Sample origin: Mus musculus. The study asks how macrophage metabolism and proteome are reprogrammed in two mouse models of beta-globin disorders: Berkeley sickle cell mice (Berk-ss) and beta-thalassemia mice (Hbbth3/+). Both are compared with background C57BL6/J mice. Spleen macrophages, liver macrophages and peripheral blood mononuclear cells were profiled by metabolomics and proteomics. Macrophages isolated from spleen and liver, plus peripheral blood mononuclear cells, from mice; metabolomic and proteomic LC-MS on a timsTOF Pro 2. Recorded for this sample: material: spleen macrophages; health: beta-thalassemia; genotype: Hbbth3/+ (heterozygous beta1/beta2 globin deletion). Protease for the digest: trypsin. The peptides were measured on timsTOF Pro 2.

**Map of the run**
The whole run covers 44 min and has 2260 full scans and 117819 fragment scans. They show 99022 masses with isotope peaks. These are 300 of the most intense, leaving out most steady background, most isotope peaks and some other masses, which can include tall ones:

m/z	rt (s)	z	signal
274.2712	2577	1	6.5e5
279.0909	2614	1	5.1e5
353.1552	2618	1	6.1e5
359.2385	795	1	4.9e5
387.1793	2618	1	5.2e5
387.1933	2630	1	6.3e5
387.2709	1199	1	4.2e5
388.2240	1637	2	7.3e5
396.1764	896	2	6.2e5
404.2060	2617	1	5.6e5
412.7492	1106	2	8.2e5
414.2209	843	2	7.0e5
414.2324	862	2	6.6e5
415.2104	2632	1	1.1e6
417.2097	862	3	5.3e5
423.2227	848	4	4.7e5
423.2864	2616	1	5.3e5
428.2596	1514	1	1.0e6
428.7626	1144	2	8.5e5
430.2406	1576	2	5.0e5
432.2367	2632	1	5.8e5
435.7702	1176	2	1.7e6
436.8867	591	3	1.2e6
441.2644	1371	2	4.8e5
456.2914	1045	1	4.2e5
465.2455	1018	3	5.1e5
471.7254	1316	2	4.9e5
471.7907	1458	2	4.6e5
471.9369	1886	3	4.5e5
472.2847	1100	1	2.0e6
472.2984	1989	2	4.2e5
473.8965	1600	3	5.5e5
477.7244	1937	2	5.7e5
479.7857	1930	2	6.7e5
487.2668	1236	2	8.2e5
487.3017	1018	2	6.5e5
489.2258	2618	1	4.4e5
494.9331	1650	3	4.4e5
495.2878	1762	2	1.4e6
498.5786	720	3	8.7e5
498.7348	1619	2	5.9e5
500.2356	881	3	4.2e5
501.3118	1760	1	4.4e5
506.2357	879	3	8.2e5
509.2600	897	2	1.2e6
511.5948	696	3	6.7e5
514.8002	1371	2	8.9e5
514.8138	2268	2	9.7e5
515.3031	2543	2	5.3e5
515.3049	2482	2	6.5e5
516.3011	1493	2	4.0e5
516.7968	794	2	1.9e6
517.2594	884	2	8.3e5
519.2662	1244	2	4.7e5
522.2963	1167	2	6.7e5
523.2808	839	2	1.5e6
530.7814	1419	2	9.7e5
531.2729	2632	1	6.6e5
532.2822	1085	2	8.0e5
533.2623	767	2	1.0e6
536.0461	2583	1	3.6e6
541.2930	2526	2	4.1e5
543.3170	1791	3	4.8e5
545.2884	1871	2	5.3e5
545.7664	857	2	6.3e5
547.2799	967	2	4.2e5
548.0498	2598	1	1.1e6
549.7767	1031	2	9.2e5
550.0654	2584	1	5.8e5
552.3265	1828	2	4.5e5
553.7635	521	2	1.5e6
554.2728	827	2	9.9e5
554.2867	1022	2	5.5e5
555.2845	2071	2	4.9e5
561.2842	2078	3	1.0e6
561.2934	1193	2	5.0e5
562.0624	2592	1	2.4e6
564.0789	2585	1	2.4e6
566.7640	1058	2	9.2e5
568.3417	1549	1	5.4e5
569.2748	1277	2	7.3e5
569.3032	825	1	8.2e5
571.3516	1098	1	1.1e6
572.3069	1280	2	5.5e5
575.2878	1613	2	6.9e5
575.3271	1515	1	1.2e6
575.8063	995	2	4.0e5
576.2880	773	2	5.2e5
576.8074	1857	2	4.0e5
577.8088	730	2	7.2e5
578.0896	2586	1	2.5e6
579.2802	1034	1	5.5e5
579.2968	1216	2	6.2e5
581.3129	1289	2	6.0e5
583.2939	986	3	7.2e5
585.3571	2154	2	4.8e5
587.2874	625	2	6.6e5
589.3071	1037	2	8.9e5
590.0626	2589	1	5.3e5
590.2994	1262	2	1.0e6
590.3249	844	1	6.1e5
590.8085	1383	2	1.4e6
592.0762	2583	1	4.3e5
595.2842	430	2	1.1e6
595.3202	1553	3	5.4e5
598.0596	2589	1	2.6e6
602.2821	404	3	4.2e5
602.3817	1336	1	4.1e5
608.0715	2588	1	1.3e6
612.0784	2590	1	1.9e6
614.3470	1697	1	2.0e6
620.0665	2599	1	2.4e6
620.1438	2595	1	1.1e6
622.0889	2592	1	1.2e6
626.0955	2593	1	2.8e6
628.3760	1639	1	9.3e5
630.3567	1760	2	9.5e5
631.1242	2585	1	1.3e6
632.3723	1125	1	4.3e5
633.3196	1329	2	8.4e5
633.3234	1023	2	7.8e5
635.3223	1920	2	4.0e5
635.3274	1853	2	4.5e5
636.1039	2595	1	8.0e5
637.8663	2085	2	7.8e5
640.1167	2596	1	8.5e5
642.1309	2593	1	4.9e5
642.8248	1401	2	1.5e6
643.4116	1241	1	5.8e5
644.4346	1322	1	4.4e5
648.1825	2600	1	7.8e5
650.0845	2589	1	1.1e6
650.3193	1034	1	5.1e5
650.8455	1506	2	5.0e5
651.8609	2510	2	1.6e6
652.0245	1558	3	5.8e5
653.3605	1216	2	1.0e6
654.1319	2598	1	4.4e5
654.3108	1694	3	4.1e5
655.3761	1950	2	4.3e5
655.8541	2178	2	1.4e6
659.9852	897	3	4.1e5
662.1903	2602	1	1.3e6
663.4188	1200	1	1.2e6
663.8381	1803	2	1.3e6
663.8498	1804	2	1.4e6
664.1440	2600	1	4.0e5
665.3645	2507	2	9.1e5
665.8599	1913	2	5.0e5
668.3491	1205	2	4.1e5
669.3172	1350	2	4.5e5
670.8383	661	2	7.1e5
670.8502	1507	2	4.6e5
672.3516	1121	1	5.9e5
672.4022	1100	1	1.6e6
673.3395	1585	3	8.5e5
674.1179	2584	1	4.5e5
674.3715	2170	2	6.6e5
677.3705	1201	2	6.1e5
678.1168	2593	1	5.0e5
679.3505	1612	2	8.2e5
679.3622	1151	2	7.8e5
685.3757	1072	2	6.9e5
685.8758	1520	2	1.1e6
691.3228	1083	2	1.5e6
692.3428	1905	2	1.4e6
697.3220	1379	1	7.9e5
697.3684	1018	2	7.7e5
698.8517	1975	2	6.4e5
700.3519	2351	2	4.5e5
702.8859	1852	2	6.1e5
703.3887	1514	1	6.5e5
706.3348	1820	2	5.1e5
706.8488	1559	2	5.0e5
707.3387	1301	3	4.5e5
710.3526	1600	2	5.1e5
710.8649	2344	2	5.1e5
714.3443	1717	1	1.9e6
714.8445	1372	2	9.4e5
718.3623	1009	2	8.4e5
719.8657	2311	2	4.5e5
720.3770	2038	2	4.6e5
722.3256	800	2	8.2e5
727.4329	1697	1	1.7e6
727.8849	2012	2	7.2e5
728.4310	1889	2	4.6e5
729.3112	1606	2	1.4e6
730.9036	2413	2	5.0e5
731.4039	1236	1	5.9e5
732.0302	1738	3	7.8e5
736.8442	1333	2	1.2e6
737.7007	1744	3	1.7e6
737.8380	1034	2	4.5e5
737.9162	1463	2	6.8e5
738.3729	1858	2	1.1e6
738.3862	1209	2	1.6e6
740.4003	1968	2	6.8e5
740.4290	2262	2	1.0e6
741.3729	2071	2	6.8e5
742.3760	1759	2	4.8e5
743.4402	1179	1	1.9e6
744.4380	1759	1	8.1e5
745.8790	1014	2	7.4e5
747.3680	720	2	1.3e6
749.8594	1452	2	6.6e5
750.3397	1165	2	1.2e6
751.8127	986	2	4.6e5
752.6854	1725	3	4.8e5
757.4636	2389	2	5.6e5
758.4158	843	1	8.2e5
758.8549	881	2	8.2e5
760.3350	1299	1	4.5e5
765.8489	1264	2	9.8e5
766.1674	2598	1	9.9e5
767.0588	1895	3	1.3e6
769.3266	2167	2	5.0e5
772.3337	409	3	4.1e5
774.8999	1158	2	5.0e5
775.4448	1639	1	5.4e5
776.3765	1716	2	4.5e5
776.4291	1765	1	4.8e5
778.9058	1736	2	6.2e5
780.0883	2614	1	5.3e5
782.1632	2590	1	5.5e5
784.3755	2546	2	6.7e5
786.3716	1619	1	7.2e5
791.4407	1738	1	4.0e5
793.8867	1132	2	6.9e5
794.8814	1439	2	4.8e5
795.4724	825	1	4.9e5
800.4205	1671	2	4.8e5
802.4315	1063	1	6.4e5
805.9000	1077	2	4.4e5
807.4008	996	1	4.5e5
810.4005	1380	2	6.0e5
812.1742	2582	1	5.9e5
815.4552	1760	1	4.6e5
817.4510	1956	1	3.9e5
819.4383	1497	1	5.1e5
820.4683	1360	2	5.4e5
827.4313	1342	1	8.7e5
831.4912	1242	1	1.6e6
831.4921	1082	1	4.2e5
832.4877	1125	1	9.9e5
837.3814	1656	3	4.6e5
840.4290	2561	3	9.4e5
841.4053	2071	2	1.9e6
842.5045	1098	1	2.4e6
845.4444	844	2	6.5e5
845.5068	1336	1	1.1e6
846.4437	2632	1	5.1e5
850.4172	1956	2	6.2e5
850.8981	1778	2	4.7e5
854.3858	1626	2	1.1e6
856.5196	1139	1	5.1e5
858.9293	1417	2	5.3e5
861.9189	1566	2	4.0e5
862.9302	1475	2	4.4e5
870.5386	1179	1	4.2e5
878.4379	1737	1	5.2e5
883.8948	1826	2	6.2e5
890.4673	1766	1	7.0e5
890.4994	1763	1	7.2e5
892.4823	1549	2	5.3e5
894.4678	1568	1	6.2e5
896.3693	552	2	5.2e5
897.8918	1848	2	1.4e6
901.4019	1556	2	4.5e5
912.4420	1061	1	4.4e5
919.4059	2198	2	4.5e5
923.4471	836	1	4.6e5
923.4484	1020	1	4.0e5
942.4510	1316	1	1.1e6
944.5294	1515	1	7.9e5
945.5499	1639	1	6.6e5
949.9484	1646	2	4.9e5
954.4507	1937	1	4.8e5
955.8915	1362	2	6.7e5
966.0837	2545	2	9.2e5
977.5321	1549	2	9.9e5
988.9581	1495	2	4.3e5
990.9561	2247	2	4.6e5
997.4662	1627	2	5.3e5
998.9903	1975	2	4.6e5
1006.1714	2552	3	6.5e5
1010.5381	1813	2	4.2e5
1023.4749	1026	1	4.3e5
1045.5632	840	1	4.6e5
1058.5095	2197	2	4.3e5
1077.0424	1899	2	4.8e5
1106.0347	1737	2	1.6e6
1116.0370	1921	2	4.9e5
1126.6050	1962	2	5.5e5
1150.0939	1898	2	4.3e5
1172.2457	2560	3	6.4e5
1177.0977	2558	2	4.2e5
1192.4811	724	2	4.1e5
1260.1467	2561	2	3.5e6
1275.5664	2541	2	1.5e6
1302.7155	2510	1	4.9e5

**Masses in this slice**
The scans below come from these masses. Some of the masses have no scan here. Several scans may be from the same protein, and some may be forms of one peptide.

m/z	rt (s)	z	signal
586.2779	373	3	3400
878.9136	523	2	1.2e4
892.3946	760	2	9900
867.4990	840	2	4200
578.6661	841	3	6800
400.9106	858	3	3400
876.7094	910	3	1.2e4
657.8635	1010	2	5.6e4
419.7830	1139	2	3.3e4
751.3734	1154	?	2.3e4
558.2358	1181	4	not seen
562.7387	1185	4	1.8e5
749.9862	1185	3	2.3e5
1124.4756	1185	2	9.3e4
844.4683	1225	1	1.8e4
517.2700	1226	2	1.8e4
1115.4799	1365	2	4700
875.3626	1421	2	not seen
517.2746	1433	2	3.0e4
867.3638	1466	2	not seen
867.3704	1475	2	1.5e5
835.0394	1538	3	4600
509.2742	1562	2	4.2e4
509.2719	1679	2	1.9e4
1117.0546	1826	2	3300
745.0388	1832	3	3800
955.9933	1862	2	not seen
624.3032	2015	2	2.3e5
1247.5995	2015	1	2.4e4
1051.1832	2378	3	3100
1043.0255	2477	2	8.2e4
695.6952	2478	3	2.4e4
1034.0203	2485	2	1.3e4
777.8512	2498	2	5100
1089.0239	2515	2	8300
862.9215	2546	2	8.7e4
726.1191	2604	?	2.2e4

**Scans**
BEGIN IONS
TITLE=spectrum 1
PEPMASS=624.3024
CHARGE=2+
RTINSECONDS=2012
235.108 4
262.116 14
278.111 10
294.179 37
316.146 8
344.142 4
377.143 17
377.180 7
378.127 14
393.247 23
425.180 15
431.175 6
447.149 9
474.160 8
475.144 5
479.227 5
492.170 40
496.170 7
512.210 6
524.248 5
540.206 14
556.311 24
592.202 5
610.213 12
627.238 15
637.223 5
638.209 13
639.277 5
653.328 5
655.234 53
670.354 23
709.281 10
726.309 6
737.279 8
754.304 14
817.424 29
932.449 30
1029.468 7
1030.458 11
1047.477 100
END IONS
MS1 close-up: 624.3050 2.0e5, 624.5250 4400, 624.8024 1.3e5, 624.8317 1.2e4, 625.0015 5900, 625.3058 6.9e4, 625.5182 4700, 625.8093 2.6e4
Best hit: SLDDFNYVFK, almost certain, 99%
Peak labels: 262.116 (int FN) | 278.111 (int NY) | 294.179 (y_2) | 316.146 (b_3) | 344.142 (int LDD) | 377.143 (int DFN) | 377.180 (int NYV) | 378.127 (int DDF) | 393.247 (y_3) | 425.180 (int FNY) | 431.175 (b_4) | 492.170 (int DDFN) | 524.248 (y_8^2) | 540.206 (int DFNY) | 556.311 (y_4) | 653.328 (y_5-NH3) | 670.354 (y_5) | 817.424 (y_6) | 932.449 (y_7) | 1029.468 (y_8-H2O) | 1030.458 (y_8-NH3) | 1047.477 (y_8)

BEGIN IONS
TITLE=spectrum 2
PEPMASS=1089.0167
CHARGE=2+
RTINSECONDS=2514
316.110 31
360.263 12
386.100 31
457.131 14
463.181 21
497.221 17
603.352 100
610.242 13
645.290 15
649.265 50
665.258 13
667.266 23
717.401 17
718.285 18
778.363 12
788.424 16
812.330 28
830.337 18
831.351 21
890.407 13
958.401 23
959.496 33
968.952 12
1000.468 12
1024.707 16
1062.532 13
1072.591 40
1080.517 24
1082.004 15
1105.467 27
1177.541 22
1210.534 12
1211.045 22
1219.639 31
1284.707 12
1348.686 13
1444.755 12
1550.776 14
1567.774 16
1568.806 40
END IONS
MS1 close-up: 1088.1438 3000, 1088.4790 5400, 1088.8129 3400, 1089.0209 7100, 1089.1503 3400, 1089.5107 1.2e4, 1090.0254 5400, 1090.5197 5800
Best hit: EDAFFGYQFLNGANPM(+15.99)VLK, almost certain, 99%
Peak labels: 316.110 (b_3) | 463.181 (b_4) | 603.352 (y_5) | 610.242 (b_5) | 649.265 (b_6-H2O) | 667.266 (b_6) | 717.401 (y_6) | 788.424 (y_7) | 812.330 (b_7-H2O) | 830.337 (b_7) | 958.401 (b_8) | 959.496 (y_9) | 1072.591 (y_10) | 1080.517 (parent-NH3^2) | 1105.467 (b_9) | 1219.639 (y_11) | 1550.776 (y_14-NH3) | 1567.774 (y_14)

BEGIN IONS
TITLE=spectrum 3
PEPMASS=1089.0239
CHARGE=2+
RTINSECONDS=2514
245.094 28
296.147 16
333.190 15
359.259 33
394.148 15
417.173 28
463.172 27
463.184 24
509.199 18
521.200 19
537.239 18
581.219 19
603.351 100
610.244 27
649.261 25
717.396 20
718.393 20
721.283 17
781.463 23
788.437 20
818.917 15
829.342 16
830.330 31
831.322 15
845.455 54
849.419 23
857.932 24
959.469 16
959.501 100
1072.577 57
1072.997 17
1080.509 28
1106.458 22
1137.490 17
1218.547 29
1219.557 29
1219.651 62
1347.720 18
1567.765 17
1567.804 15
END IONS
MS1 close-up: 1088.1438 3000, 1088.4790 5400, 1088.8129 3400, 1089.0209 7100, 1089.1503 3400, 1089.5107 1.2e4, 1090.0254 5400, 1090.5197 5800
The same precursor as scan 2 and at about the same time. Recurring here: that scan's b_7, y_5, y_6, y_7, y_9, y_10, y_11 and y_14.
Best hit: EDAFFGYQFLNGANPM(+15.99)VLK, almost certain, 99%
Peak labels: 245.094 (int PM(+15.99)) | 359.259 (y_3) | 463.184 (b_4) | 603.351 (y_5) | 610.244 (b_5) | 649.261 (b_6-H2O) | 717.396 (y_6) | 788.437 (y_7) | 830.330 (b_7) | 845.455 (y_8) | 849.419 (y_15-NH3^2) | 857.932 (y_15^2) | 959.501 (y_9) | 1072.577 (y_10) | 1080.509 (parent-NH3^2) | 1218.547 (b_10) | 1219.557 (b_10+i) | 1219.651 (y_11) | 1347.720 (y_12) | 1567.804 (y_14)

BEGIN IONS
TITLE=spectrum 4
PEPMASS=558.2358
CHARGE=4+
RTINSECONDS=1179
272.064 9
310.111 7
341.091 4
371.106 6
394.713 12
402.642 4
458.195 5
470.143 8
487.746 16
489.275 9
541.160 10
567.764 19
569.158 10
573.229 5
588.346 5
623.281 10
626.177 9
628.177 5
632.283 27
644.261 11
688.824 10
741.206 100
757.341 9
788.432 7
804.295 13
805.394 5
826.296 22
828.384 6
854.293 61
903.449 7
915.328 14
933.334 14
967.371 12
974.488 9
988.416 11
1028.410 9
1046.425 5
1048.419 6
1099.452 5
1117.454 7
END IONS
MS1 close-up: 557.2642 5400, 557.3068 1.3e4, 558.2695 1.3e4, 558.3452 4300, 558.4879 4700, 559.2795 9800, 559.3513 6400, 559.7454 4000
Best hit: (-18.01)-EC(+57.02)C(+57.02)HGDLLEC(+57.02)ADDRADLAK, more likely than not, 70% or other, less likely, 30%
Peak labels: 310.111 (int HGD) | 371.106 (b_6^2) | 394.713 (y_7^2) | 458.195 (int ADDR) | 470.143 (int C(+57.02)HGD) | 487.746 (y_9^2) | 541.160 (a_4) | 567.764 (y_10^2) | 569.158 (b_4) | 623.281 (y_11-H2O^2) | 626.177 (b_5) | 632.283 (y_11^2) | 688.824 (y_12^2) | 741.206 (b_6) | 788.432 (y_7) | 826.296 (a_7) | 854.293 (b_7) | 903.449 (y_8) | 967.371 (b_8) | 974.488 (y_9)

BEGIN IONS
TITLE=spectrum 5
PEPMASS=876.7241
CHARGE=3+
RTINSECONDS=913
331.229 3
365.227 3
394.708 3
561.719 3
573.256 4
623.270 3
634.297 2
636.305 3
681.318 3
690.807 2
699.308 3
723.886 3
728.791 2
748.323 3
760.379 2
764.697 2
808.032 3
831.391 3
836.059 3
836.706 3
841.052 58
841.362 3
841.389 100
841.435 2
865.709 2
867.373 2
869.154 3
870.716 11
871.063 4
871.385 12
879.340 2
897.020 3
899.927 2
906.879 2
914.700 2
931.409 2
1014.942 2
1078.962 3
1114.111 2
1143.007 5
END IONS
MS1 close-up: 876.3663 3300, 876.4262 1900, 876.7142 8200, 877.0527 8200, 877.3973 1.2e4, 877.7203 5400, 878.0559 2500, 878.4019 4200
Best hit: unidentified

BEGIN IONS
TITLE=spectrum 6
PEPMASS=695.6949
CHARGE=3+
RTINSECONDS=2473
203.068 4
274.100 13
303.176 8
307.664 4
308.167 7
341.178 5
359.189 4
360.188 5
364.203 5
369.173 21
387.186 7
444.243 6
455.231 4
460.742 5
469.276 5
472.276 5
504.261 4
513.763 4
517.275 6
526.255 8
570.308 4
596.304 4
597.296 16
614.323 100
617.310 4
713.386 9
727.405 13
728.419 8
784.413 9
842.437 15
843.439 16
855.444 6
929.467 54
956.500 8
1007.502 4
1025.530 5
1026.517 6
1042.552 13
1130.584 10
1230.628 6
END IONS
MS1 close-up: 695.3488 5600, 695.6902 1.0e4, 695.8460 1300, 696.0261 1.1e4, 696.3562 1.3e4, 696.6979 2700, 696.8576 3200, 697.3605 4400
Best hit: DGTILNVAATSISDLPVDQR, almost certain, 99%
Peak labels: 274.100 (b_3) | 303.176 (y_2) | 307.664 (y_5^2) | 359.189 (a_4) | 364.203 (y_6^2) | 369.173 (b_4-H2O) | 387.186 (b_4) | 517.275 (y_4) | 596.304 (b_6-H2O) | 597.296 (b_6-NH3) | 614.323 (b_6) | 713.386 (b_7) | 727.405 (y_6) | 784.413 (b_8) | 842.437 (y_7) | 843.439 (y_7+i) | 855.444 (b_9) | 929.467 (y_8) | 956.500 (b_10) | 1025.530 (b_11-H2O) | 1026.517 (b_11-NH3) | 1042.552 (y_9) | 1230.628 (y_11)

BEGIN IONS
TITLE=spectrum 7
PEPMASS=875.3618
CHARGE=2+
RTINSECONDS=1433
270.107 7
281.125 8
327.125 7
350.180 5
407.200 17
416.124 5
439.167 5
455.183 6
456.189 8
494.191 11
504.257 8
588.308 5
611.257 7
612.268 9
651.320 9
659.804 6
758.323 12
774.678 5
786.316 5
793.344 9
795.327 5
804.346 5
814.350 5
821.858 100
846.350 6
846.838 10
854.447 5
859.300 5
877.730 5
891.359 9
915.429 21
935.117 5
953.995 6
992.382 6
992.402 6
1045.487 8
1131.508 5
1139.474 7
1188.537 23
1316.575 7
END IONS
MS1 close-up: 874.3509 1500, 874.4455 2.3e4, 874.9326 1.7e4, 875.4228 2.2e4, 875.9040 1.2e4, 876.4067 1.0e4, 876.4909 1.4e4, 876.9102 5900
Best hit: GPGDQGSEYTFP(+15.99)C(+57.02)YR, about even, 40% or other, about even, 60%
Peak labels: 327.125 (b_4) | 455.183 (b_5) | 494.191 (b_6-H2O) | 611.257 (y_4) | 758.323 (y_5) | 846.838 (y_14^2) | 891.359 (b_9) | 992.402 (b_10) | 1139.474 (b_11)

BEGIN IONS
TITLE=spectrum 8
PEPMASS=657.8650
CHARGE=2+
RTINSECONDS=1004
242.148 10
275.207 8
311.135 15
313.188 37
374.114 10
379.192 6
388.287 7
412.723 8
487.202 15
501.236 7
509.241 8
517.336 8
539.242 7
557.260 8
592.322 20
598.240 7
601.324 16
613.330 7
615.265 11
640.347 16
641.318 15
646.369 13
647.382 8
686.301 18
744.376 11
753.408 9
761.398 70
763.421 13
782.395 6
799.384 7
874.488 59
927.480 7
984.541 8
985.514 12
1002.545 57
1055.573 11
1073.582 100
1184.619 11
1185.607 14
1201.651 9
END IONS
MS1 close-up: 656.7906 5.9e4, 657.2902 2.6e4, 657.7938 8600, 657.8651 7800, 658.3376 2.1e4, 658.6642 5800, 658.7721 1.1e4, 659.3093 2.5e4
Best hit: LQAQLDEELKK, almost certain, 99%
Peak labels: 242.148 (b_2) | 275.207 (y_2) | 313.188 (b_3) | 388.287 (y_3) | 487.202 (int LDEE) | 517.336 (y_4) | 592.322 (y_10-H2O^2) | 601.324 (y_10^2) | 646.369 (y_5) | 744.376 (y_6-NH3) | 761.398 (y_6) | 874.488 (y_7) | 984.541 (y_8-H2O) | 985.514 (y_8-NH3) | 1002.545 (y_8) | 1055.573 (y_9-H2O) | 1073.582 (y_9) | 1184.619 (y_10-NH3) | 1201.651 (y_10)

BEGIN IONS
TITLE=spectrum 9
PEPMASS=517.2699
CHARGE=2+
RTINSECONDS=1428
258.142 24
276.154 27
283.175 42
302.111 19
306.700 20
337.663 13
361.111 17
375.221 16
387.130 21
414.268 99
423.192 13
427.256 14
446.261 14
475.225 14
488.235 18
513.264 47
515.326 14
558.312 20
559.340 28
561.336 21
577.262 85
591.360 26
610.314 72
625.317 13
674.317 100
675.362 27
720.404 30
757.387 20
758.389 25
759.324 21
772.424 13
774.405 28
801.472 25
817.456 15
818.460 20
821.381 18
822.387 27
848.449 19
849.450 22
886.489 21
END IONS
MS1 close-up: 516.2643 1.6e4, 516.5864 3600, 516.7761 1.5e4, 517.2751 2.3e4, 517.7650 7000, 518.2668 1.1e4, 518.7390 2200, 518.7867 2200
Best hit: LVFPPGM(+15.99)EK, almost certain, 99%
Peak labels: 258.142 (y_2-H2O) | 276.154 (y_2) | 337.663 (y_6^2) | 423.192 (y_3) | 513.264 (y_5-CH4SO) | 577.262 (y_5) | 674.317 (y_6) | 757.387 (y_7-CH4SO) | 758.389 (b_7) | 821.381 (y_7)

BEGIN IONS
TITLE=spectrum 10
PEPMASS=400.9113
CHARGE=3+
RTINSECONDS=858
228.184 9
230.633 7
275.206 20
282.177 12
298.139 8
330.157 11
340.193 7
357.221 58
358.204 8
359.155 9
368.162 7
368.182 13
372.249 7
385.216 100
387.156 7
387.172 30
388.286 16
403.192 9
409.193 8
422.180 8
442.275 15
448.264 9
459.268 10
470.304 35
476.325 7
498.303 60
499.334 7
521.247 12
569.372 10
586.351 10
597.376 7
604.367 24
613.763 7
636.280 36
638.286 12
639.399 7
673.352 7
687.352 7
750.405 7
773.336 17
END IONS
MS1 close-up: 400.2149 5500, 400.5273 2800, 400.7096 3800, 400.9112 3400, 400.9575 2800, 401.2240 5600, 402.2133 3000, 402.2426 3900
Best hit: RVELVESLKK, more likely than not, 70% or other, less likely, 30%
Peak labels: 228.184 (a_2) | 275.206 (y_2) | 357.221 (a_3) | 385.216 (b_3) | 388.286 (y_3) | 470.304 (a_4) | 498.303 (b_4) | 569.372 (a_5) | 586.351 (y_5-H2O) | 597.376 (b_5) | 604.367 (y_5)
Probable co-eluting peptide: LEALHDVC(+57.02)SR (3+), giving 422.180 (y_3) | 521.247 (y_4) | 636.280 (y_5) | 773.336 (y_6)

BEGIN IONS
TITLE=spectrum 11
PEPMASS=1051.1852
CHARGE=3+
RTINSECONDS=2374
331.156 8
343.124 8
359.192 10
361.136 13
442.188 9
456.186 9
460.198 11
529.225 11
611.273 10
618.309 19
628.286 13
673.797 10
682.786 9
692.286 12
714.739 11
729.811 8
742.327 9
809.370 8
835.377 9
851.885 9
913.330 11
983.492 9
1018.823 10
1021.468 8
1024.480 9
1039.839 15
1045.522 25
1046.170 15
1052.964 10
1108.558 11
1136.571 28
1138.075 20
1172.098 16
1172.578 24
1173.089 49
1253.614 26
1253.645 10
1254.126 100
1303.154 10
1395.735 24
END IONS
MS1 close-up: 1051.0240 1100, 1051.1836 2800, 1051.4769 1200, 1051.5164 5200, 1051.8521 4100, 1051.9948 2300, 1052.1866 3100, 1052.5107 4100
Best hit: VSTGDSVYAGSNNEVYLWLIGQHGEASLGK, about even, 60% or other, about even, 40%
Peak labels: 361.136 (int STGD) | 442.188 (b_5-H2O) | 460.198 (b_5) | 529.225 (b_6-H2O) | 628.286 (b_7-H2O) | 809.370 (b_8) | 983.492 (y_10) | 1045.522 (parent-NH3^3) | 1136.571 (y_21^2) | 1172.098 (y_22^2) | 1253.614 (y_23^2) | 1303.154 (y_24^2) | 1395.735 (y_13)

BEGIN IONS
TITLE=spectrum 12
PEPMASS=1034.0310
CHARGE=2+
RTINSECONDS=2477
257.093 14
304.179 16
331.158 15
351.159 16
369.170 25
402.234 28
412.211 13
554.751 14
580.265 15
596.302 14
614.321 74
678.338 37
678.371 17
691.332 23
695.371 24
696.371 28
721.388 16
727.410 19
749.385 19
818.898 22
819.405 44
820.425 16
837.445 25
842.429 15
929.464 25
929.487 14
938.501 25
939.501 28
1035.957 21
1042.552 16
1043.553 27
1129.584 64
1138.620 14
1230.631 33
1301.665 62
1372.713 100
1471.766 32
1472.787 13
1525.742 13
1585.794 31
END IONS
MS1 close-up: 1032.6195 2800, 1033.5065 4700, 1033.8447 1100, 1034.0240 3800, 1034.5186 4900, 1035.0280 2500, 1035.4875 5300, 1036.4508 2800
Best hit: DGT(-18.01)ILNVAATSISDLPVDQR, about even, 45% or D(-18.01)GTILNVAATSISDLPVDQR, about even, 40%
These differ only in where the modification sits.
Peak labels, assuming the first: 369.170 (b_4) | 596.302 (b_6) | 614.321 (y_5) | 678.338 (b_7-NH3) | 695.371 (b_7) | 727.410 (y_6) | 749.385 (b_8-NH3) | 820.425 (b_9-NH3) | 837.445 (b_9) | 842.429 (y_7) | 929.464 (y_8) | 938.501 (b_10) | 939.501 (y_18-NH3^2) | 1042.552 (y_9) | 1129.584 (y_10) | 1138.620 (b_12) | 1230.631 (y_11) | 1301.665 (y_12) | 1372.713 (y_13) | 1471.766 (y_14) | 1585.794 (y_15)

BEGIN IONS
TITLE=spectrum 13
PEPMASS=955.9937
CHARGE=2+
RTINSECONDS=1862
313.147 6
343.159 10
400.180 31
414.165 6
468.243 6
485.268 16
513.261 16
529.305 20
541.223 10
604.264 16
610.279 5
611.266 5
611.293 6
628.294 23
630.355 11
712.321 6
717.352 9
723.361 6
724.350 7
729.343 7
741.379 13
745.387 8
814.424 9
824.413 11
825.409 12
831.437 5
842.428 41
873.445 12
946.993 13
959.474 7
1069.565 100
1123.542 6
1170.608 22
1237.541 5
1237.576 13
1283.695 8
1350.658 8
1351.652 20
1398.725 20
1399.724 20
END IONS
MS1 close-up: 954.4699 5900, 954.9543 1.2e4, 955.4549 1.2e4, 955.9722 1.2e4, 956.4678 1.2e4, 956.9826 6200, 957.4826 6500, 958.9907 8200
Best hit: DLNGIDLTPVQDTPVASR, almost certain, 99%
Peak labels: 343.159 (b_3) | 400.180 (b_4) | 485.268 (a_5) | 513.261 (b_5) | 529.305 (y_5) | 610.279 (b_6-H2O) | 611.266 (b_6-NH3) | 628.294 (b_6) | 630.355 (y_6) | 723.361 (b_7-H2O) | 724.350 (b_7-NH3) | 741.379 (b_7) | 745.387 (y_7) | 824.413 (b_8-H2O) | 825.409 (b_8-NH3) | 842.428 (b_8) | 873.445 (y_8) | 946.993 (parent-H2O^2) | 1069.565 (y_10) | 1170.608 (y_11) | 1283.695 (y_12) | 1398.725 (y_13) | 1399.724 (y_13+i)
Probable co-eluting peptide: AEDGSVIDYELIDQDAR (2+), giving 604.264 (y_5) | 717.352 (y_6) | 959.474 (y_8) | 1237.576 (y_10) | 1350.658 (y_11)

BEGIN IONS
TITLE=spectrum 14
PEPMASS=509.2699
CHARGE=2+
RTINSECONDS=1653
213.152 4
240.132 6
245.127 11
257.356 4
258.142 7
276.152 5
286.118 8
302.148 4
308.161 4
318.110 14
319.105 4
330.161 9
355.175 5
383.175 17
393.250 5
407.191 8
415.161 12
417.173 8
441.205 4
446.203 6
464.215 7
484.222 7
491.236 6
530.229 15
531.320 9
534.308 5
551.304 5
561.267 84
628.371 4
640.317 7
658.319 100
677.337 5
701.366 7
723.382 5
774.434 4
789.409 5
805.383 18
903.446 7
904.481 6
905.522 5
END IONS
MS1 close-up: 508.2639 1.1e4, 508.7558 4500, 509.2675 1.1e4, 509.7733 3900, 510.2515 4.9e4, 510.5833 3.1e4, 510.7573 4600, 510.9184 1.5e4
Relative to scan 9, this peptide measures about 16.00 Da lighter. Shared peaks include scan 9's y_2. Moved by the same mass: that scan's y_3 to 407.191, y_5 to 561.267, y_6 to 658.319, y_7 to 805.383.
Best hit: LVFPPGMEK, almost certain, 99%
Peak labels: 245.127 (int FP) | 258.142 (y_2-H2O) | 276.152 (y_2) | 286.118 (int PGM) | 318.110 (int GME) | 383.175 (int PPGM) | 407.191 (y_3) | 415.161 (int PGME) | 446.203 (y_4-H2O) | 464.215 (y_4) | 561.267 (y_5) | 640.317 (y_6-H2O) | 658.319 (y_6) | 805.383 (y_7)

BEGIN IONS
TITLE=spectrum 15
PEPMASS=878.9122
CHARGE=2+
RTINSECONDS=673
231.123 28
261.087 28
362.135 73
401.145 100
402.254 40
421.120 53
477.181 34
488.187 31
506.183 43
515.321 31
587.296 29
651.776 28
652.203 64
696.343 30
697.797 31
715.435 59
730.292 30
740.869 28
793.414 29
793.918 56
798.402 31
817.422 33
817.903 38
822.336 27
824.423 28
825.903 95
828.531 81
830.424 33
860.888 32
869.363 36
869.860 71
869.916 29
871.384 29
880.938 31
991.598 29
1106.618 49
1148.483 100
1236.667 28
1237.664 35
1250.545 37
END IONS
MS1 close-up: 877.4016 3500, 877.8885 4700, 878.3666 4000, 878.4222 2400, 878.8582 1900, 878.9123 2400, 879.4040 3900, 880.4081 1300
Best hit: M(+31.99)PC(+57.02)TEDYLSLILNR, highly likely, 85% or other, less likely, 15%
Peak labels: 261.087 (b_2) | 402.254 (y_3) | 421.120 (b_3) | 515.321 (y_4) | 715.435 (y_6) | 828.531 (y_7) | 869.916 (parent-H2O^2) | 991.598 (y_8) | 1106.618 (y_9)

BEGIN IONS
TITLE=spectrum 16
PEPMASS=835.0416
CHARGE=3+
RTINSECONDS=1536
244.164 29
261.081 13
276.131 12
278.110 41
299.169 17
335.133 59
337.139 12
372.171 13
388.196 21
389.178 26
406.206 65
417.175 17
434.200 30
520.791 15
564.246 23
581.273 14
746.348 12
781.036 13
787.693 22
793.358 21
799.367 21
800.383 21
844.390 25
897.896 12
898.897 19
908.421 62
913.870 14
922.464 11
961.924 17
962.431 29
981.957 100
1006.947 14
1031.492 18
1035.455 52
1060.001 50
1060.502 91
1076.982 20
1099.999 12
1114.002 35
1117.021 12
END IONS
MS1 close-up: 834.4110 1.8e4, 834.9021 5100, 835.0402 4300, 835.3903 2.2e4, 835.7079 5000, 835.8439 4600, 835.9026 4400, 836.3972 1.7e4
Best hit: not identified

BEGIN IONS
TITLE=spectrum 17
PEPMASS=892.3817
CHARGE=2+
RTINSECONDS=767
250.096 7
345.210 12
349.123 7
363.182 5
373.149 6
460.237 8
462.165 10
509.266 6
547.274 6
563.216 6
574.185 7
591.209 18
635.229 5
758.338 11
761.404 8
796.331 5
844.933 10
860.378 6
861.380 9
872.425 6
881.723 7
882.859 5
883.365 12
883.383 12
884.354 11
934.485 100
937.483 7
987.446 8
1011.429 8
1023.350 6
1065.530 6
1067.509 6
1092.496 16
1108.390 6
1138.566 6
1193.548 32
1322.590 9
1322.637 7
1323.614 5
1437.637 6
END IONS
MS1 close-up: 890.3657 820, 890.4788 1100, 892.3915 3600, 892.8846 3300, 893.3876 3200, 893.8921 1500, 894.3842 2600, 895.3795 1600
Best hit: M(+15.99)EANETSDETISDPTK, highly likely, 90%
Peak labels: 345.210 (y_3) | 460.237 (y_4) | 462.165 (b_4) | 547.274 (y_5) | 574.185 (b_5-NH3) | 591.209 (b_5) | 761.404 (y_7) | 860.378 (parent-CH4SO^2) | 872.425 (y_8-H2O) | 883.383 (parent-H2O^2) | 987.446 (y_9-H2O) | 1023.350 (b_9) | 1092.496 (y_10) | 1193.548 (y_11) | 1322.590 (y_12)

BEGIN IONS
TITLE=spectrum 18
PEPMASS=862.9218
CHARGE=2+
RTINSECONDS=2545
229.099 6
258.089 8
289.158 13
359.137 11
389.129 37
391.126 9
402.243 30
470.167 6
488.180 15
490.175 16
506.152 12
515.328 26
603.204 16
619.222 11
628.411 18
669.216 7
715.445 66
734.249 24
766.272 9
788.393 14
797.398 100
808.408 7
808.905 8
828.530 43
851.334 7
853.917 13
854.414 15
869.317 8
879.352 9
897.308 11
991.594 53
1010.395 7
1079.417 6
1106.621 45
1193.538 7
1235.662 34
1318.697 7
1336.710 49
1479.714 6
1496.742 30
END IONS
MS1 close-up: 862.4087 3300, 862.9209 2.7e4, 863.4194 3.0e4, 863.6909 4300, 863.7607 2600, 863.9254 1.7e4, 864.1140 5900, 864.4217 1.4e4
Relative to scan 15, this peptide measures about 31.98 Da lighter. The peaks in common include scan 15's y_3, y_4, y_6, y_7, y_8 and y_9. Moved by the same mass: that scan's b_2 to 229.099, b_3 to 389.129.
Best hit: MPC(+57.02)TEDYLSLILNR, almost certain, 99%
Peak labels: 229.099 (b_2) | 258.089 (int PC(+57.02)) | 289.158 (y_2) | 359.137 (int PC(+57.02)T) | 389.129 (b_3) | 391.126 (int C(+57.02)TE) | 402.243 (y_3) | 488.180 (int PC(+57.02)TE) | 490.175 (b_4) | 506.152 (int C(+57.02)TED) | 515.328 (y_4) | 603.204 (int PC(+57.02)TED) | 619.222 (b_5) | 628.411 (y_5) | 715.445 (y_6) | 734.249 (b_6) | 766.272 (int PC(+57.02)TEDY) | 788.393 (y_13-H2O^2) | 797.398 (y_13^2) | 828.530 (y_7) | 853.917 (parent-H2O^2) | 854.414 (parent-NH3^2) | 869.317 (a_7) | 897.308 (b_7) | 991.594 (y_8) | 1010.395 (b_8) | 1079.417 (b_9-H2O) | 1106.621 (y_9) | 1235.662 (y_10) | 1318.697 (y_11-H2O) | 1336.710 (y_11) | 1479.714 (y_12-NH3) | 1496.742 (y_12)

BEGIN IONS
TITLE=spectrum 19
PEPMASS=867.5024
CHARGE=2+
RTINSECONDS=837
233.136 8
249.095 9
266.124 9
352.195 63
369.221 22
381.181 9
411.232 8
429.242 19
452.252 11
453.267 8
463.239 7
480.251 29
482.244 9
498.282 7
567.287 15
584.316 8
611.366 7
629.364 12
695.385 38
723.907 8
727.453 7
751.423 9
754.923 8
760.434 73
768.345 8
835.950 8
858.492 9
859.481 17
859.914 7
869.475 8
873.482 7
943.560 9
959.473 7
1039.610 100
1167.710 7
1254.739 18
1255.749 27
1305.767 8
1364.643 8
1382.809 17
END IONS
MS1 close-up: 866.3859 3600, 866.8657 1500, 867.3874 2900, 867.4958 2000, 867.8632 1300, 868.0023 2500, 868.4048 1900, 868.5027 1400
Best hit: TLHQSKPVTITVQGPK, highly likely, 90%
Peak labels: 266.124 (int HQ) | 352.195 (b_3) | 411.232 (y_4-H2O) | 429.242 (y_4) | 480.251 (b_4) | 567.287 (b_5) | 629.364 (y_6) | 695.385 (b_6) | 751.423 (y_14-H2O^2) | 760.434 (y_14^2) | 858.492 (parent-H2O^2) | 873.482 (b_8-H2O) | 1039.610 (y_10) | 1167.710 (y_11) | 1254.739 (y_12) | 1255.749 (y_12+i) | 1305.767 (b_12) | 1382.809 (y_13)

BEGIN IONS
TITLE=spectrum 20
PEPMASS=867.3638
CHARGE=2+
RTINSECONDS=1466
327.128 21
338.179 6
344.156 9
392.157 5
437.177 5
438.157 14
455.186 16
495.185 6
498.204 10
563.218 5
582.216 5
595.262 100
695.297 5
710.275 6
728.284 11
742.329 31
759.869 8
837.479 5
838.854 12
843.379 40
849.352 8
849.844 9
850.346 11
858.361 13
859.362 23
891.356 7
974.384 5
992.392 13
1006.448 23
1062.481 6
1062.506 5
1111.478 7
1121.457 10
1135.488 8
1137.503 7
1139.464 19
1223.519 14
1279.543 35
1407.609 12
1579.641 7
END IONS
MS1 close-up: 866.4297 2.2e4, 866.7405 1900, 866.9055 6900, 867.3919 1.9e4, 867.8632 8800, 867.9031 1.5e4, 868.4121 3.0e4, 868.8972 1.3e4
Best hit: GPGDQGSEYTFPC(+57.02)YR, almost certain, 99%
Peak labels: 327.128 (b_4) | 338.179 (y_2) | 437.177 (b_5-H2O) | 438.157 (b_5-NH3) | 455.186 (b_5) | 495.185 (b_6-NH3) | 498.204 (y_3) | 582.216 (b_7-NH3) | 595.262 (y_4) | 695.297 (y_11-H2O^2) | 710.275 (b_8-H2O) | 728.284 (b_8) | 742.329 (y_5) | 838.854 (y_14^2) | 843.379 (y_6) | 858.361 (parent-H2O^2) | 891.356 (b_9) | 974.384 (b_10-H2O) | 992.392 (b_10) | 1006.448 (y_7) | 1121.457 (b_11-H2O) | 1135.488 (y_8) | 1139.464 (b_11) | 1279.543 (y_10) | 1407.609 (y_11) | 1579.641 (y_13)

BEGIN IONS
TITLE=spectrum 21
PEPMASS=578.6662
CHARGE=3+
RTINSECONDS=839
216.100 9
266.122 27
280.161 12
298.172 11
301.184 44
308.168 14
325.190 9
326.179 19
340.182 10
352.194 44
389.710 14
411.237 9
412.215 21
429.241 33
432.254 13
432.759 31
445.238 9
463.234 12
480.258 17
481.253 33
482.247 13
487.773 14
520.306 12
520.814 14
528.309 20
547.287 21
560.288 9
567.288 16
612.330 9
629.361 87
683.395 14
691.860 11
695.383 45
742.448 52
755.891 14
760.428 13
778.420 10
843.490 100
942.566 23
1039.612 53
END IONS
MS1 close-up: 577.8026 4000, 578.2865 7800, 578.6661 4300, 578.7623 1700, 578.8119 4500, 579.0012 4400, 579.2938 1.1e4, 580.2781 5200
Same neutral mass as scan 19, at another charge and at about the same time. Shared peaks include scan 19's b_3, b_4, b_5, b_6, y_4, y_6, y_10 and y_14^2.
Best hit: TLHQSKPVTITVQGPK, almost certain, 99%
Peak labels: 216.100 (int QS) | 266.122 (int HQ) | 301.184 (y_3) | 352.194 (b_3) | 411.237 (y_4-H2O) | 412.215 (y_4-NH3) | 429.241 (y_4) | 463.234 (b_4-NH3) | 480.258 (b_4) | 481.253 (int HQSK) | 487.773 (b_9-H2O^2) | 520.306 (y_10^2) | 528.309 (y_5) | 567.288 (b_5) | 612.330 (y_6-NH3) | 629.361 (y_6) | 683.395 (y_13-NH3^2) | 695.383 (b_6) | 742.448 (y_7) | 760.428 (y_14^2) | 843.490 (y_8) | 942.566 (y_9) | 1039.612 (y_10)

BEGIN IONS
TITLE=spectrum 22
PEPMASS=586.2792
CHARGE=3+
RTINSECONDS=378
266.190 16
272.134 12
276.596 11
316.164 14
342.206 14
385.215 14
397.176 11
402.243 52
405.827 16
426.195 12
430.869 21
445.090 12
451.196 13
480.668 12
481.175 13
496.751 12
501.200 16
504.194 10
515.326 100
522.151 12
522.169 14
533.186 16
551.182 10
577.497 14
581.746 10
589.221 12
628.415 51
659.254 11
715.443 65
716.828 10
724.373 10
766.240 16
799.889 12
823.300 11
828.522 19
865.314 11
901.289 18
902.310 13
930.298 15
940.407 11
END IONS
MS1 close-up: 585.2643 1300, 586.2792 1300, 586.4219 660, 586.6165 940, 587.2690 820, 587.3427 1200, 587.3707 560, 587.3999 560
Against scan 18, the neutral mass is about 31.99 Da heavier. Shared peaks include scan 18's y_3, y_4, y_5, y_6 and y_7. Moved by the same mass: scan 18's b_4 to 522.169, b_6 to 766.240.
Best hit: M(+15.99)P(+15.99)C(+57.02)TEDYLSLILNR, more likely than not, 70% or other, less likely, 30%
Peak labels: 272.134 (y_2-NH3) | 385.215 (y_3-NH3) | 402.243 (y_3) | 515.326 (y_4) | 522.169 (b_4) | 628.415 (y_5) | 715.443 (y_6) | 766.240 (b_6) | 828.522 (y_7)

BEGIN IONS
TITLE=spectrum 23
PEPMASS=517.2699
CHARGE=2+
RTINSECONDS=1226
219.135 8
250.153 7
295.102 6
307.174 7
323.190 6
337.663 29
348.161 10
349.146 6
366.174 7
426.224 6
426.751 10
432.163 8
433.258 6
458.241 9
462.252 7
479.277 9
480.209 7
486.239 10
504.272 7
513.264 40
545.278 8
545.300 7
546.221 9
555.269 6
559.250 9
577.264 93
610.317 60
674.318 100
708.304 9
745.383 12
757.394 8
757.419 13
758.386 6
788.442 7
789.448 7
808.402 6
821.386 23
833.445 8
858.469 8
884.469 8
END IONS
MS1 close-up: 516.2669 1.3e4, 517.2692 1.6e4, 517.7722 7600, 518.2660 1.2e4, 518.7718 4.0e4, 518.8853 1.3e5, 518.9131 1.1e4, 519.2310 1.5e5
Same precursor as scan 9, but 3 min earlier. Recurring here: scan 9's b_7, y_5, y_6, y_6^2 and y_7.
Best hit: LVFPPGM(+15.99)EK, almost certain, 99%
Peak labels: 337.663 (y_6^2) | 480.209 (y_4) | 513.264 (y_5-CH4SO) | 559.250 (y_5-H2O) | 577.264 (y_5) | 610.317 (y_6-CH4SO) | 674.318 (y_6) | 758.386 (b_7) | 821.386 (y_7)

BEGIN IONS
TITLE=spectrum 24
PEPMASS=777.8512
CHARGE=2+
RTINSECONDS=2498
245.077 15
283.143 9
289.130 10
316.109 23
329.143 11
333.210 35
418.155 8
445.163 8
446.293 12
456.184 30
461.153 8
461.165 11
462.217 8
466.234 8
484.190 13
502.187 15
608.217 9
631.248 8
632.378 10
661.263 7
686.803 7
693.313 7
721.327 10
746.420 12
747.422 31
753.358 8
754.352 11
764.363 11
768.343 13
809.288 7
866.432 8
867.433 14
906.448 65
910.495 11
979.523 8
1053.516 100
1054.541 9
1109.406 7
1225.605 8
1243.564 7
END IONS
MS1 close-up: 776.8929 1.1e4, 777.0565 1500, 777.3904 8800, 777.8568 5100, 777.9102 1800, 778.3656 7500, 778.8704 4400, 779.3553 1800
Best hit: EDAWFC(+57.02)NWISVK, almost certain, 99%
Peak labels: 245.077 (b_2) | 316.109 (b_3) | 333.210 (y_3) | 446.293 (y_4) | 484.190 (b_4-H2O) | 502.187 (b_4) | 631.248 (b_5-H2O) | 632.378 (y_5) | 746.420 (y_6) | 809.288 (b_6) | 906.448 (y_7) | 1053.516 (y_8) | 1109.406 (b_8)

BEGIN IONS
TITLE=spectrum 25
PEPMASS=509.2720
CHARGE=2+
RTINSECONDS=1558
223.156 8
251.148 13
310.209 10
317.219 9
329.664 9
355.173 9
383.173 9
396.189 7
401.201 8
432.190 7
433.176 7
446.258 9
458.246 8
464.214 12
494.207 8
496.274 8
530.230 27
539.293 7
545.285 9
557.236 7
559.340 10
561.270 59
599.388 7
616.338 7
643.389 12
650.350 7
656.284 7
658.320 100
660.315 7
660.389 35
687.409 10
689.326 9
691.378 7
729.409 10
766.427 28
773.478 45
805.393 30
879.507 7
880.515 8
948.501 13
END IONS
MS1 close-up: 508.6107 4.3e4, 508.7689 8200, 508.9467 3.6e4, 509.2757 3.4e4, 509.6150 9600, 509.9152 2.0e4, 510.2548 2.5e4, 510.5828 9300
The same precursor as scan 14, but 2 min earlier. Shared peaks include scan 14's y_4, y_5, y_6 and y_7.
Best hit: LVFPPGMEK, almost certain, 99%
Peak labels: 329.664 (y_6^2) | 383.173 (int PPGM) | 464.214 (y_4) | 561.270 (y_5) | 658.320 (y_6) | 805.393 (y_7)

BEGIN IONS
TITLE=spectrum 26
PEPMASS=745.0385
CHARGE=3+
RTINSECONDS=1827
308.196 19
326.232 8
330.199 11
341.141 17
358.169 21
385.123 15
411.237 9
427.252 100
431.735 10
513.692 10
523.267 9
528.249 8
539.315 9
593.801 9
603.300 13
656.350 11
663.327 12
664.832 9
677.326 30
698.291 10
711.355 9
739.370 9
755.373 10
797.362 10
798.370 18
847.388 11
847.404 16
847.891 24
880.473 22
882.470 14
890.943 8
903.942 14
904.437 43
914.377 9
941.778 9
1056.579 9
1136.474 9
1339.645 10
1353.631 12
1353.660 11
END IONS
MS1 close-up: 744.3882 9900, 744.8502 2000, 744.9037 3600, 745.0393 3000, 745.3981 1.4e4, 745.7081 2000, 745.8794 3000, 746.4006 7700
Best hit: SHC(+57.02)IAEVEKDAIPENLPPLT, highly likely, 90%
Peak labels: 308.196 (int LPP) | 330.199 (y_3) | 385.123 (b_3) | 427.252 (y_4) | 677.326 (b_12^2) | 698.291 (b_6) | 739.370 (parent-NH3^3) | 797.362 (b_7) | 847.404 (b_15^2) | 880.473 (y_8) | 903.942 (b_16^2) | 1353.660 (b_12)

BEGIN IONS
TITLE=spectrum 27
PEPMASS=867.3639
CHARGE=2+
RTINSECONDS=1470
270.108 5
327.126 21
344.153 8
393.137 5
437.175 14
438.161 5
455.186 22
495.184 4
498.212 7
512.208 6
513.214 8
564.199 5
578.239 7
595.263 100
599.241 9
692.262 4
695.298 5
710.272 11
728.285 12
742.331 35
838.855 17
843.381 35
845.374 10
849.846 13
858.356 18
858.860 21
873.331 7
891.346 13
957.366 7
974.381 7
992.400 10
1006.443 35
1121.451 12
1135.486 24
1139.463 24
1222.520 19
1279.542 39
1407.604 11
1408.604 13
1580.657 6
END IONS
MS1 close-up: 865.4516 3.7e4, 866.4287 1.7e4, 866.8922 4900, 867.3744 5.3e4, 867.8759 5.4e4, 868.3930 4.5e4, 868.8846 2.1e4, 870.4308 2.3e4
Same precursor as scan 20 and at about the same time. Recurring here: scan 20's y_4, y_5, y_6, y_7, y_8, y_10, y_11 and y_14^2.
Best hit: GPGDQGSEYTFPC(+57.02)YR, almost certain, 99%
Peak labels: 270.108 (int PGD) | 327.126 (b_4) | 437.175 (b_5-H2O) | 438.161 (b_5-NH3) | 455.186 (b_5) | 495.184 (b_6-NH3) | 498.212 (y_3) | 512.208 (b_6) | 578.239 (y_4-NH3) | 595.263 (y_4) | 599.241 (b_7) | 695.298 (y_11-H2O^2) | 710.272 (b_8-H2O) | 728.285 (b_8) | 742.331 (y_5) | 838.855 (y_14^2) | 843.381 (y_6) | 858.356 (parent-H2O^2) | 858.860 (parent-NH3^2) | 873.331 (b_9-H2O) | 891.346 (b_9) | 974.381 (b_10-H2O) | 992.400 (b_10) | 1006.443 (y_7) | 1121.451 (b_11-H2O) | 1135.486 (y_8) | 1139.463 (b_11) | 1222.520 (y_9) | 1279.542 (y_10) | 1407.604 (y_11) | 1408.604 (y_11+i)

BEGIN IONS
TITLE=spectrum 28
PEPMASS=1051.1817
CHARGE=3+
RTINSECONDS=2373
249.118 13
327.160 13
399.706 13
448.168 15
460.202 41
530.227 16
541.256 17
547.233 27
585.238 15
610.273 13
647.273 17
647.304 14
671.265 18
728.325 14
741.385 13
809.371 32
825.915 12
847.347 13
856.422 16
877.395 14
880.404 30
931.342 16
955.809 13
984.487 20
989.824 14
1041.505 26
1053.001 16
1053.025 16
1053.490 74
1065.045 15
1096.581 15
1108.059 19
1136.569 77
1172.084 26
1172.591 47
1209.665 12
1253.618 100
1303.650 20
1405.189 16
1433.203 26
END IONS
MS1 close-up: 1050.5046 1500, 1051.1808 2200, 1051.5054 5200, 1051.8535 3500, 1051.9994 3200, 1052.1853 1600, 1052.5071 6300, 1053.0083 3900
Best hit: VSTGDSVYAGSNNEVYLWLIGQHGEASLGK, highly likely, 90%
Peak labels: 399.706 (y_8^2) | 460.202 (b_5) | 547.233 (b_6) | 809.371 (b_8) | 880.404 (b_9) | 1096.581 (y_11) | 1108.059 (y_20^2) | 1136.569 (y_21^2) | 1172.084 (y_22^2) | 1172.591 (y_22^2+i) | 1209.665 (y_12) | 1253.618 (y_23^2)

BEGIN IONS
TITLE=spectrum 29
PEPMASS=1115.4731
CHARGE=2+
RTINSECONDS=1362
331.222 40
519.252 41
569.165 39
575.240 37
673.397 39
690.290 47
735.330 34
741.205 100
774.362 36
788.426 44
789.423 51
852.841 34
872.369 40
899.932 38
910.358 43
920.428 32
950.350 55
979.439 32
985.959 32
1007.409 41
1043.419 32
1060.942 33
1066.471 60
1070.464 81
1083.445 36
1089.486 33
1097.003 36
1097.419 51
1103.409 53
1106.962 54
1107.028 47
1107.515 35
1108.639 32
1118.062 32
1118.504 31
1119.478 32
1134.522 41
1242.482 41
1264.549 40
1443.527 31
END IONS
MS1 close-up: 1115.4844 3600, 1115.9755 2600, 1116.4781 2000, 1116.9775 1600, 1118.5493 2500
Best hit: (-18.01)-EC(+57.02)C(+57.02)HGDLLEC(+57.02)ADDRADLAK, less likely, 35% or other, more likely than not, 65%
Peak labels: 569.165 (b_4) | 673.397 (y_6) | 741.205 (b_6) | 788.426 (y_7) | 899.932 (y_16^2) | 950.350 (b_16^2) | 1106.962 (parent-NH3^2) | 1134.522 (y_10)

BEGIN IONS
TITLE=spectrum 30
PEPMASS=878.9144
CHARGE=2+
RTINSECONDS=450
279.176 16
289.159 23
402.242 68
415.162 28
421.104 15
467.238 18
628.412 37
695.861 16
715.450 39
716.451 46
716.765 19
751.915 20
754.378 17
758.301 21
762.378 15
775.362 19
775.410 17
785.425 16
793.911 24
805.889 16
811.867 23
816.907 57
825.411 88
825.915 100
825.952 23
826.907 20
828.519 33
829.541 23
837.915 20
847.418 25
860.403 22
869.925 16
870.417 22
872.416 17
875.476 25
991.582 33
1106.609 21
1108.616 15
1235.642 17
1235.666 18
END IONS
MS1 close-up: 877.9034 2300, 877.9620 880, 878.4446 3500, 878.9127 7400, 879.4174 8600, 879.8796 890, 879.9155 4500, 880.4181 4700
Against scan 18, the neutral mass is about 31.99 Da heavier. The peaks in common include scan 18's y_2, y_3, y_5, y_6, y_7, y_8, y_9 and y_10.
Best hit: M(+15.99)P(+15.99)C(+57.02)TEDYLSLILNR, more likely than not, 75% or other, less likely, 25%
Peak labels: 289.159 (y_2) | 402.242 (y_3) | 628.412 (y_5) | 715.450 (y_6) | 828.519 (y_7) | 991.582 (y_8) | 1106.609 (y_9) | 1235.666 (y_10)

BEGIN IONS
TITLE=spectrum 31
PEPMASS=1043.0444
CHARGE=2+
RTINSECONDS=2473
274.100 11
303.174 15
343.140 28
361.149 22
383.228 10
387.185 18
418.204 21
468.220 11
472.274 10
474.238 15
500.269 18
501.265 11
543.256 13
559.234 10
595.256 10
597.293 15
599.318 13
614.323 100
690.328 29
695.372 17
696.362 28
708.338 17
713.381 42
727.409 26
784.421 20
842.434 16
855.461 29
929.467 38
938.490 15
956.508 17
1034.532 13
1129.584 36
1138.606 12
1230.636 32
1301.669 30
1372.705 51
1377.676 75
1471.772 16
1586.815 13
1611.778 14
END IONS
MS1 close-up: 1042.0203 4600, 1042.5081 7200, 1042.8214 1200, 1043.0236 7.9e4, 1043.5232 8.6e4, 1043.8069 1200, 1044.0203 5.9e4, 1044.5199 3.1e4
Same neutral mass as scan 6, in a different charge state and at about the same time. Recurring here: scan 6's b_8, b_9, b_10, y_2, y_6, y_7, y_8 and y_11.
Best hit: DGTILNVAATSISDLPVDQR, almost certain, 99%
Peak labels: 274.100 (b_3) | 303.174 (y_2) | 387.185 (b_4) | 418.204 (y_3) | 472.274 (a_5) | 500.269 (b_5) | 597.293 (b_6-NH3) | 614.323 (b_6) | 695.372 (b_7-H2O) | 696.362 (b_7-NH3) | 713.381 (b_7) | 727.409 (y_6) | 784.421 (b_8) | 842.434 (y_7) | 855.461 (b_9) | 929.467 (y_8) | 938.490 (b_10-H2O) | 956.508 (b_10) | 1034.532 (parent-NH3^2) | 1129.584 (y_10) | 1138.606 (b_12-H2O) | 1230.636 (y_11) | 1301.669 (y_12) | 1372.705 (y_13) | 1471.772 (b_15)
Probable co-eluting peptide: VTC(+57.02)ISFPTTEDC(+57.02)IVAIMK (2+), giving 474.238 (b_4) | 708.338 (b_6) | 1377.676 (y_12) | 1611.778 (y_14)

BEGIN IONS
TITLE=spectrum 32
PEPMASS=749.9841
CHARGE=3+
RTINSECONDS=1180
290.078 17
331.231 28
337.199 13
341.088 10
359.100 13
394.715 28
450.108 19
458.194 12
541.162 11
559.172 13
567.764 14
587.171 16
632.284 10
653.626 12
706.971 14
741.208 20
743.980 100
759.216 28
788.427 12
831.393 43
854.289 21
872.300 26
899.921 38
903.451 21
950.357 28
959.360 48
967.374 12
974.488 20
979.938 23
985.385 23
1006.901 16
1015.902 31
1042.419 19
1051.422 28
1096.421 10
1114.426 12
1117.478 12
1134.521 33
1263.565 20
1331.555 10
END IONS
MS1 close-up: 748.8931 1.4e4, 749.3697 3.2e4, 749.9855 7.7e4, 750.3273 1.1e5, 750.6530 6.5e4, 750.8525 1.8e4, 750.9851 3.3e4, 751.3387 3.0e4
Best hit: EC(+57.02)C(+57.02)HGDLLEC(+57.02)ADDRADLAK, almost certain, 99%
Peak labels: 290.078 (b_2) | 331.231 (y_3) | 337.199 (y_6^2) | 394.715 (y_7^2) | 450.108 (b_3) | 559.172 (a_4) | 567.764 (y_10^2) | 587.171 (b_4) | 632.284 (y_11^2) | 653.626 (y_17^3) | 706.971 (y_18^3) | 741.208 (b_6-H2O) | 743.980 (parent-H2O^3) | 759.216 (b_6) | 788.427 (y_7) | 831.393 (y_15^2) | 854.289 (b_7-H2O) | 872.300 (b_7) | 899.921 (y_16^2) | 903.451 (y_8) | 950.357 (b_16-H2O^2) | 959.360 (b_16^2) | 967.374 (b_8-H2O) | 974.488 (y_9) | 979.938 (y_17^2) | 985.385 (b_8) | 1006.901 (b_17-H2O^2) | 1015.902 (b_17^2) | 1042.419 (b_18-H2O^2) | 1051.422 (b_18^2) | 1096.421 (b_9-H2O) | 1114.426 (b_9) | 1134.521 (y_10) | 1263.565 (y_11)

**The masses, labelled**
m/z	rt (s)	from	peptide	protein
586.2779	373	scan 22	M(+15.99)P(+15.99)C(+57.02)TEDYLSLILNR (uncertain)	ALB of Bos taurus, a contaminant, if the peptide is right
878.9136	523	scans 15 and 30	M(+31.99)PC(+57.02)TEDYLSLILNR	ALB of Bos taurus, a contaminant
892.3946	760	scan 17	M(+15.99)EANETSDETISDPTK	Zc3h11a
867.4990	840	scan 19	TLHQSKPVTITVQGPK	Fcgr2
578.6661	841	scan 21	TLHQSKPVTITVQGPK	Fcgr2
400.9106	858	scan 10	RVELVESLKK (uncertain)	Aup1, if the peptide is right
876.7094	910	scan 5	unknown	-
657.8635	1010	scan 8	LQAQLDEELKK	Alox15
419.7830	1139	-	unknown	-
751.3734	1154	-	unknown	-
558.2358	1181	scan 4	(-18.01)-EC(+57.02)C(+57.02)HGDLLEC(+57.02)ADDRADLAK (uncertain)	ALB of Bos taurus, a contaminant, if the peptide is right
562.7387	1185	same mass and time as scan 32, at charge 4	EC(+57.02)C(+57.02)HGDLLEC(+57.02)ADDRADLAK	ALB of Bos taurus, a contaminant
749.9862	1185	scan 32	EC(+57.02)C(+57.02)HGDLLEC(+57.02)ADDRADLAK	ALB of Bos taurus, a contaminant
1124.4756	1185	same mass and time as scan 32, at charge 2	EC(+57.02)C(+57.02)HGDLLEC(+57.02)ADDRADLAK	ALB of Bos taurus, a contaminant
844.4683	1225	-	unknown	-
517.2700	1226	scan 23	LVFPPGM(+15.99)EK	Alox15
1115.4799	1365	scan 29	(-18.01)-EC(+57.02)C(+57.02)HGDLLEC(+57.02)ADDRADLAK (only a guess)	ALB of Bos taurus, a contaminant, if the peptide is right
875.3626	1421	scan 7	GPGDQGSEYTFP(+15.99)C(+57.02)YR (only a guess)	Alox15, if the peptide is right
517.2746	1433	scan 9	LVFPPGM(+15.99)EK	Alox15
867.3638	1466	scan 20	GPGDQGSEYTFPC(+57.02)YR	Alox15
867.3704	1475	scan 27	GPGDQGSEYTFPC(+57.02)YR	Alox15
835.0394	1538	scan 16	unknown	-
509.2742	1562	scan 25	LVFPPGMEK	Alox15
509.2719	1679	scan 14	LVFPPGMEK	Alox15
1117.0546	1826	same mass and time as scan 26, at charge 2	SHC(+57.02)IAEVEKDAIPENLPPLT	ALB of Bos taurus, a contaminant
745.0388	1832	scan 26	SHC(+57.02)IAEVEKDAIPENLPPLT	ALB of Bos taurus, a contaminant
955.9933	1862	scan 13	DLNGIDLTPVQDTPVASR	Aida
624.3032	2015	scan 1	SLDDFNYVFK	Alox15
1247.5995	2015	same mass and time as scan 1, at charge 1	SLDDFNYVFK	Alox15
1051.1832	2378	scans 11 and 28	VSTGDSVYAGSNNEVYLWLIGQHGEASLGK	Alox15
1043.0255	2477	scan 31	DGTILNVAATSISDLPVDQR	Alox15
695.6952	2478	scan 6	DGTILNVAATSISDLPVDQR	Alox15
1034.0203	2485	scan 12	DGT(-18.01)ILNVAATSISDLPVDQR (site uncertain)	Alox15
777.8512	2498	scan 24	EDAWFC(+57.02)NWISVK	Alox15
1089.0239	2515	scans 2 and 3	EDAFFGYQFLNGANPM(+15.99)VLK	Alox15
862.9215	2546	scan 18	MPC(+57.02)TEDYLSLILNR	ALB of Bos taurus, a contaminant
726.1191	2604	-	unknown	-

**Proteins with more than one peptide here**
- Scans 1, 2, 3, 6, 8, 9, 12, 14, 20, 23, 24, 25, 27, 28 and 31: 8 peptides of Polyunsaturated fatty acid lipoxygenase ALOX15 (Alox15, P39654). These scans cover residues 8-37, 73-99, 147-166, 200-209, 225-243 and 252-271 of its 663 residues. Scans 7 and 11 may belong here too.
- Scans 15, 18, 26 and 32: 3 peptides of Albumin (ALB, P02769, Bos taurus), a common contaminant. These scans cover residues 267-285, 310-329 and 469-482 of its 607 residues. Scans 4, 22, 29 and 30 may belong here too.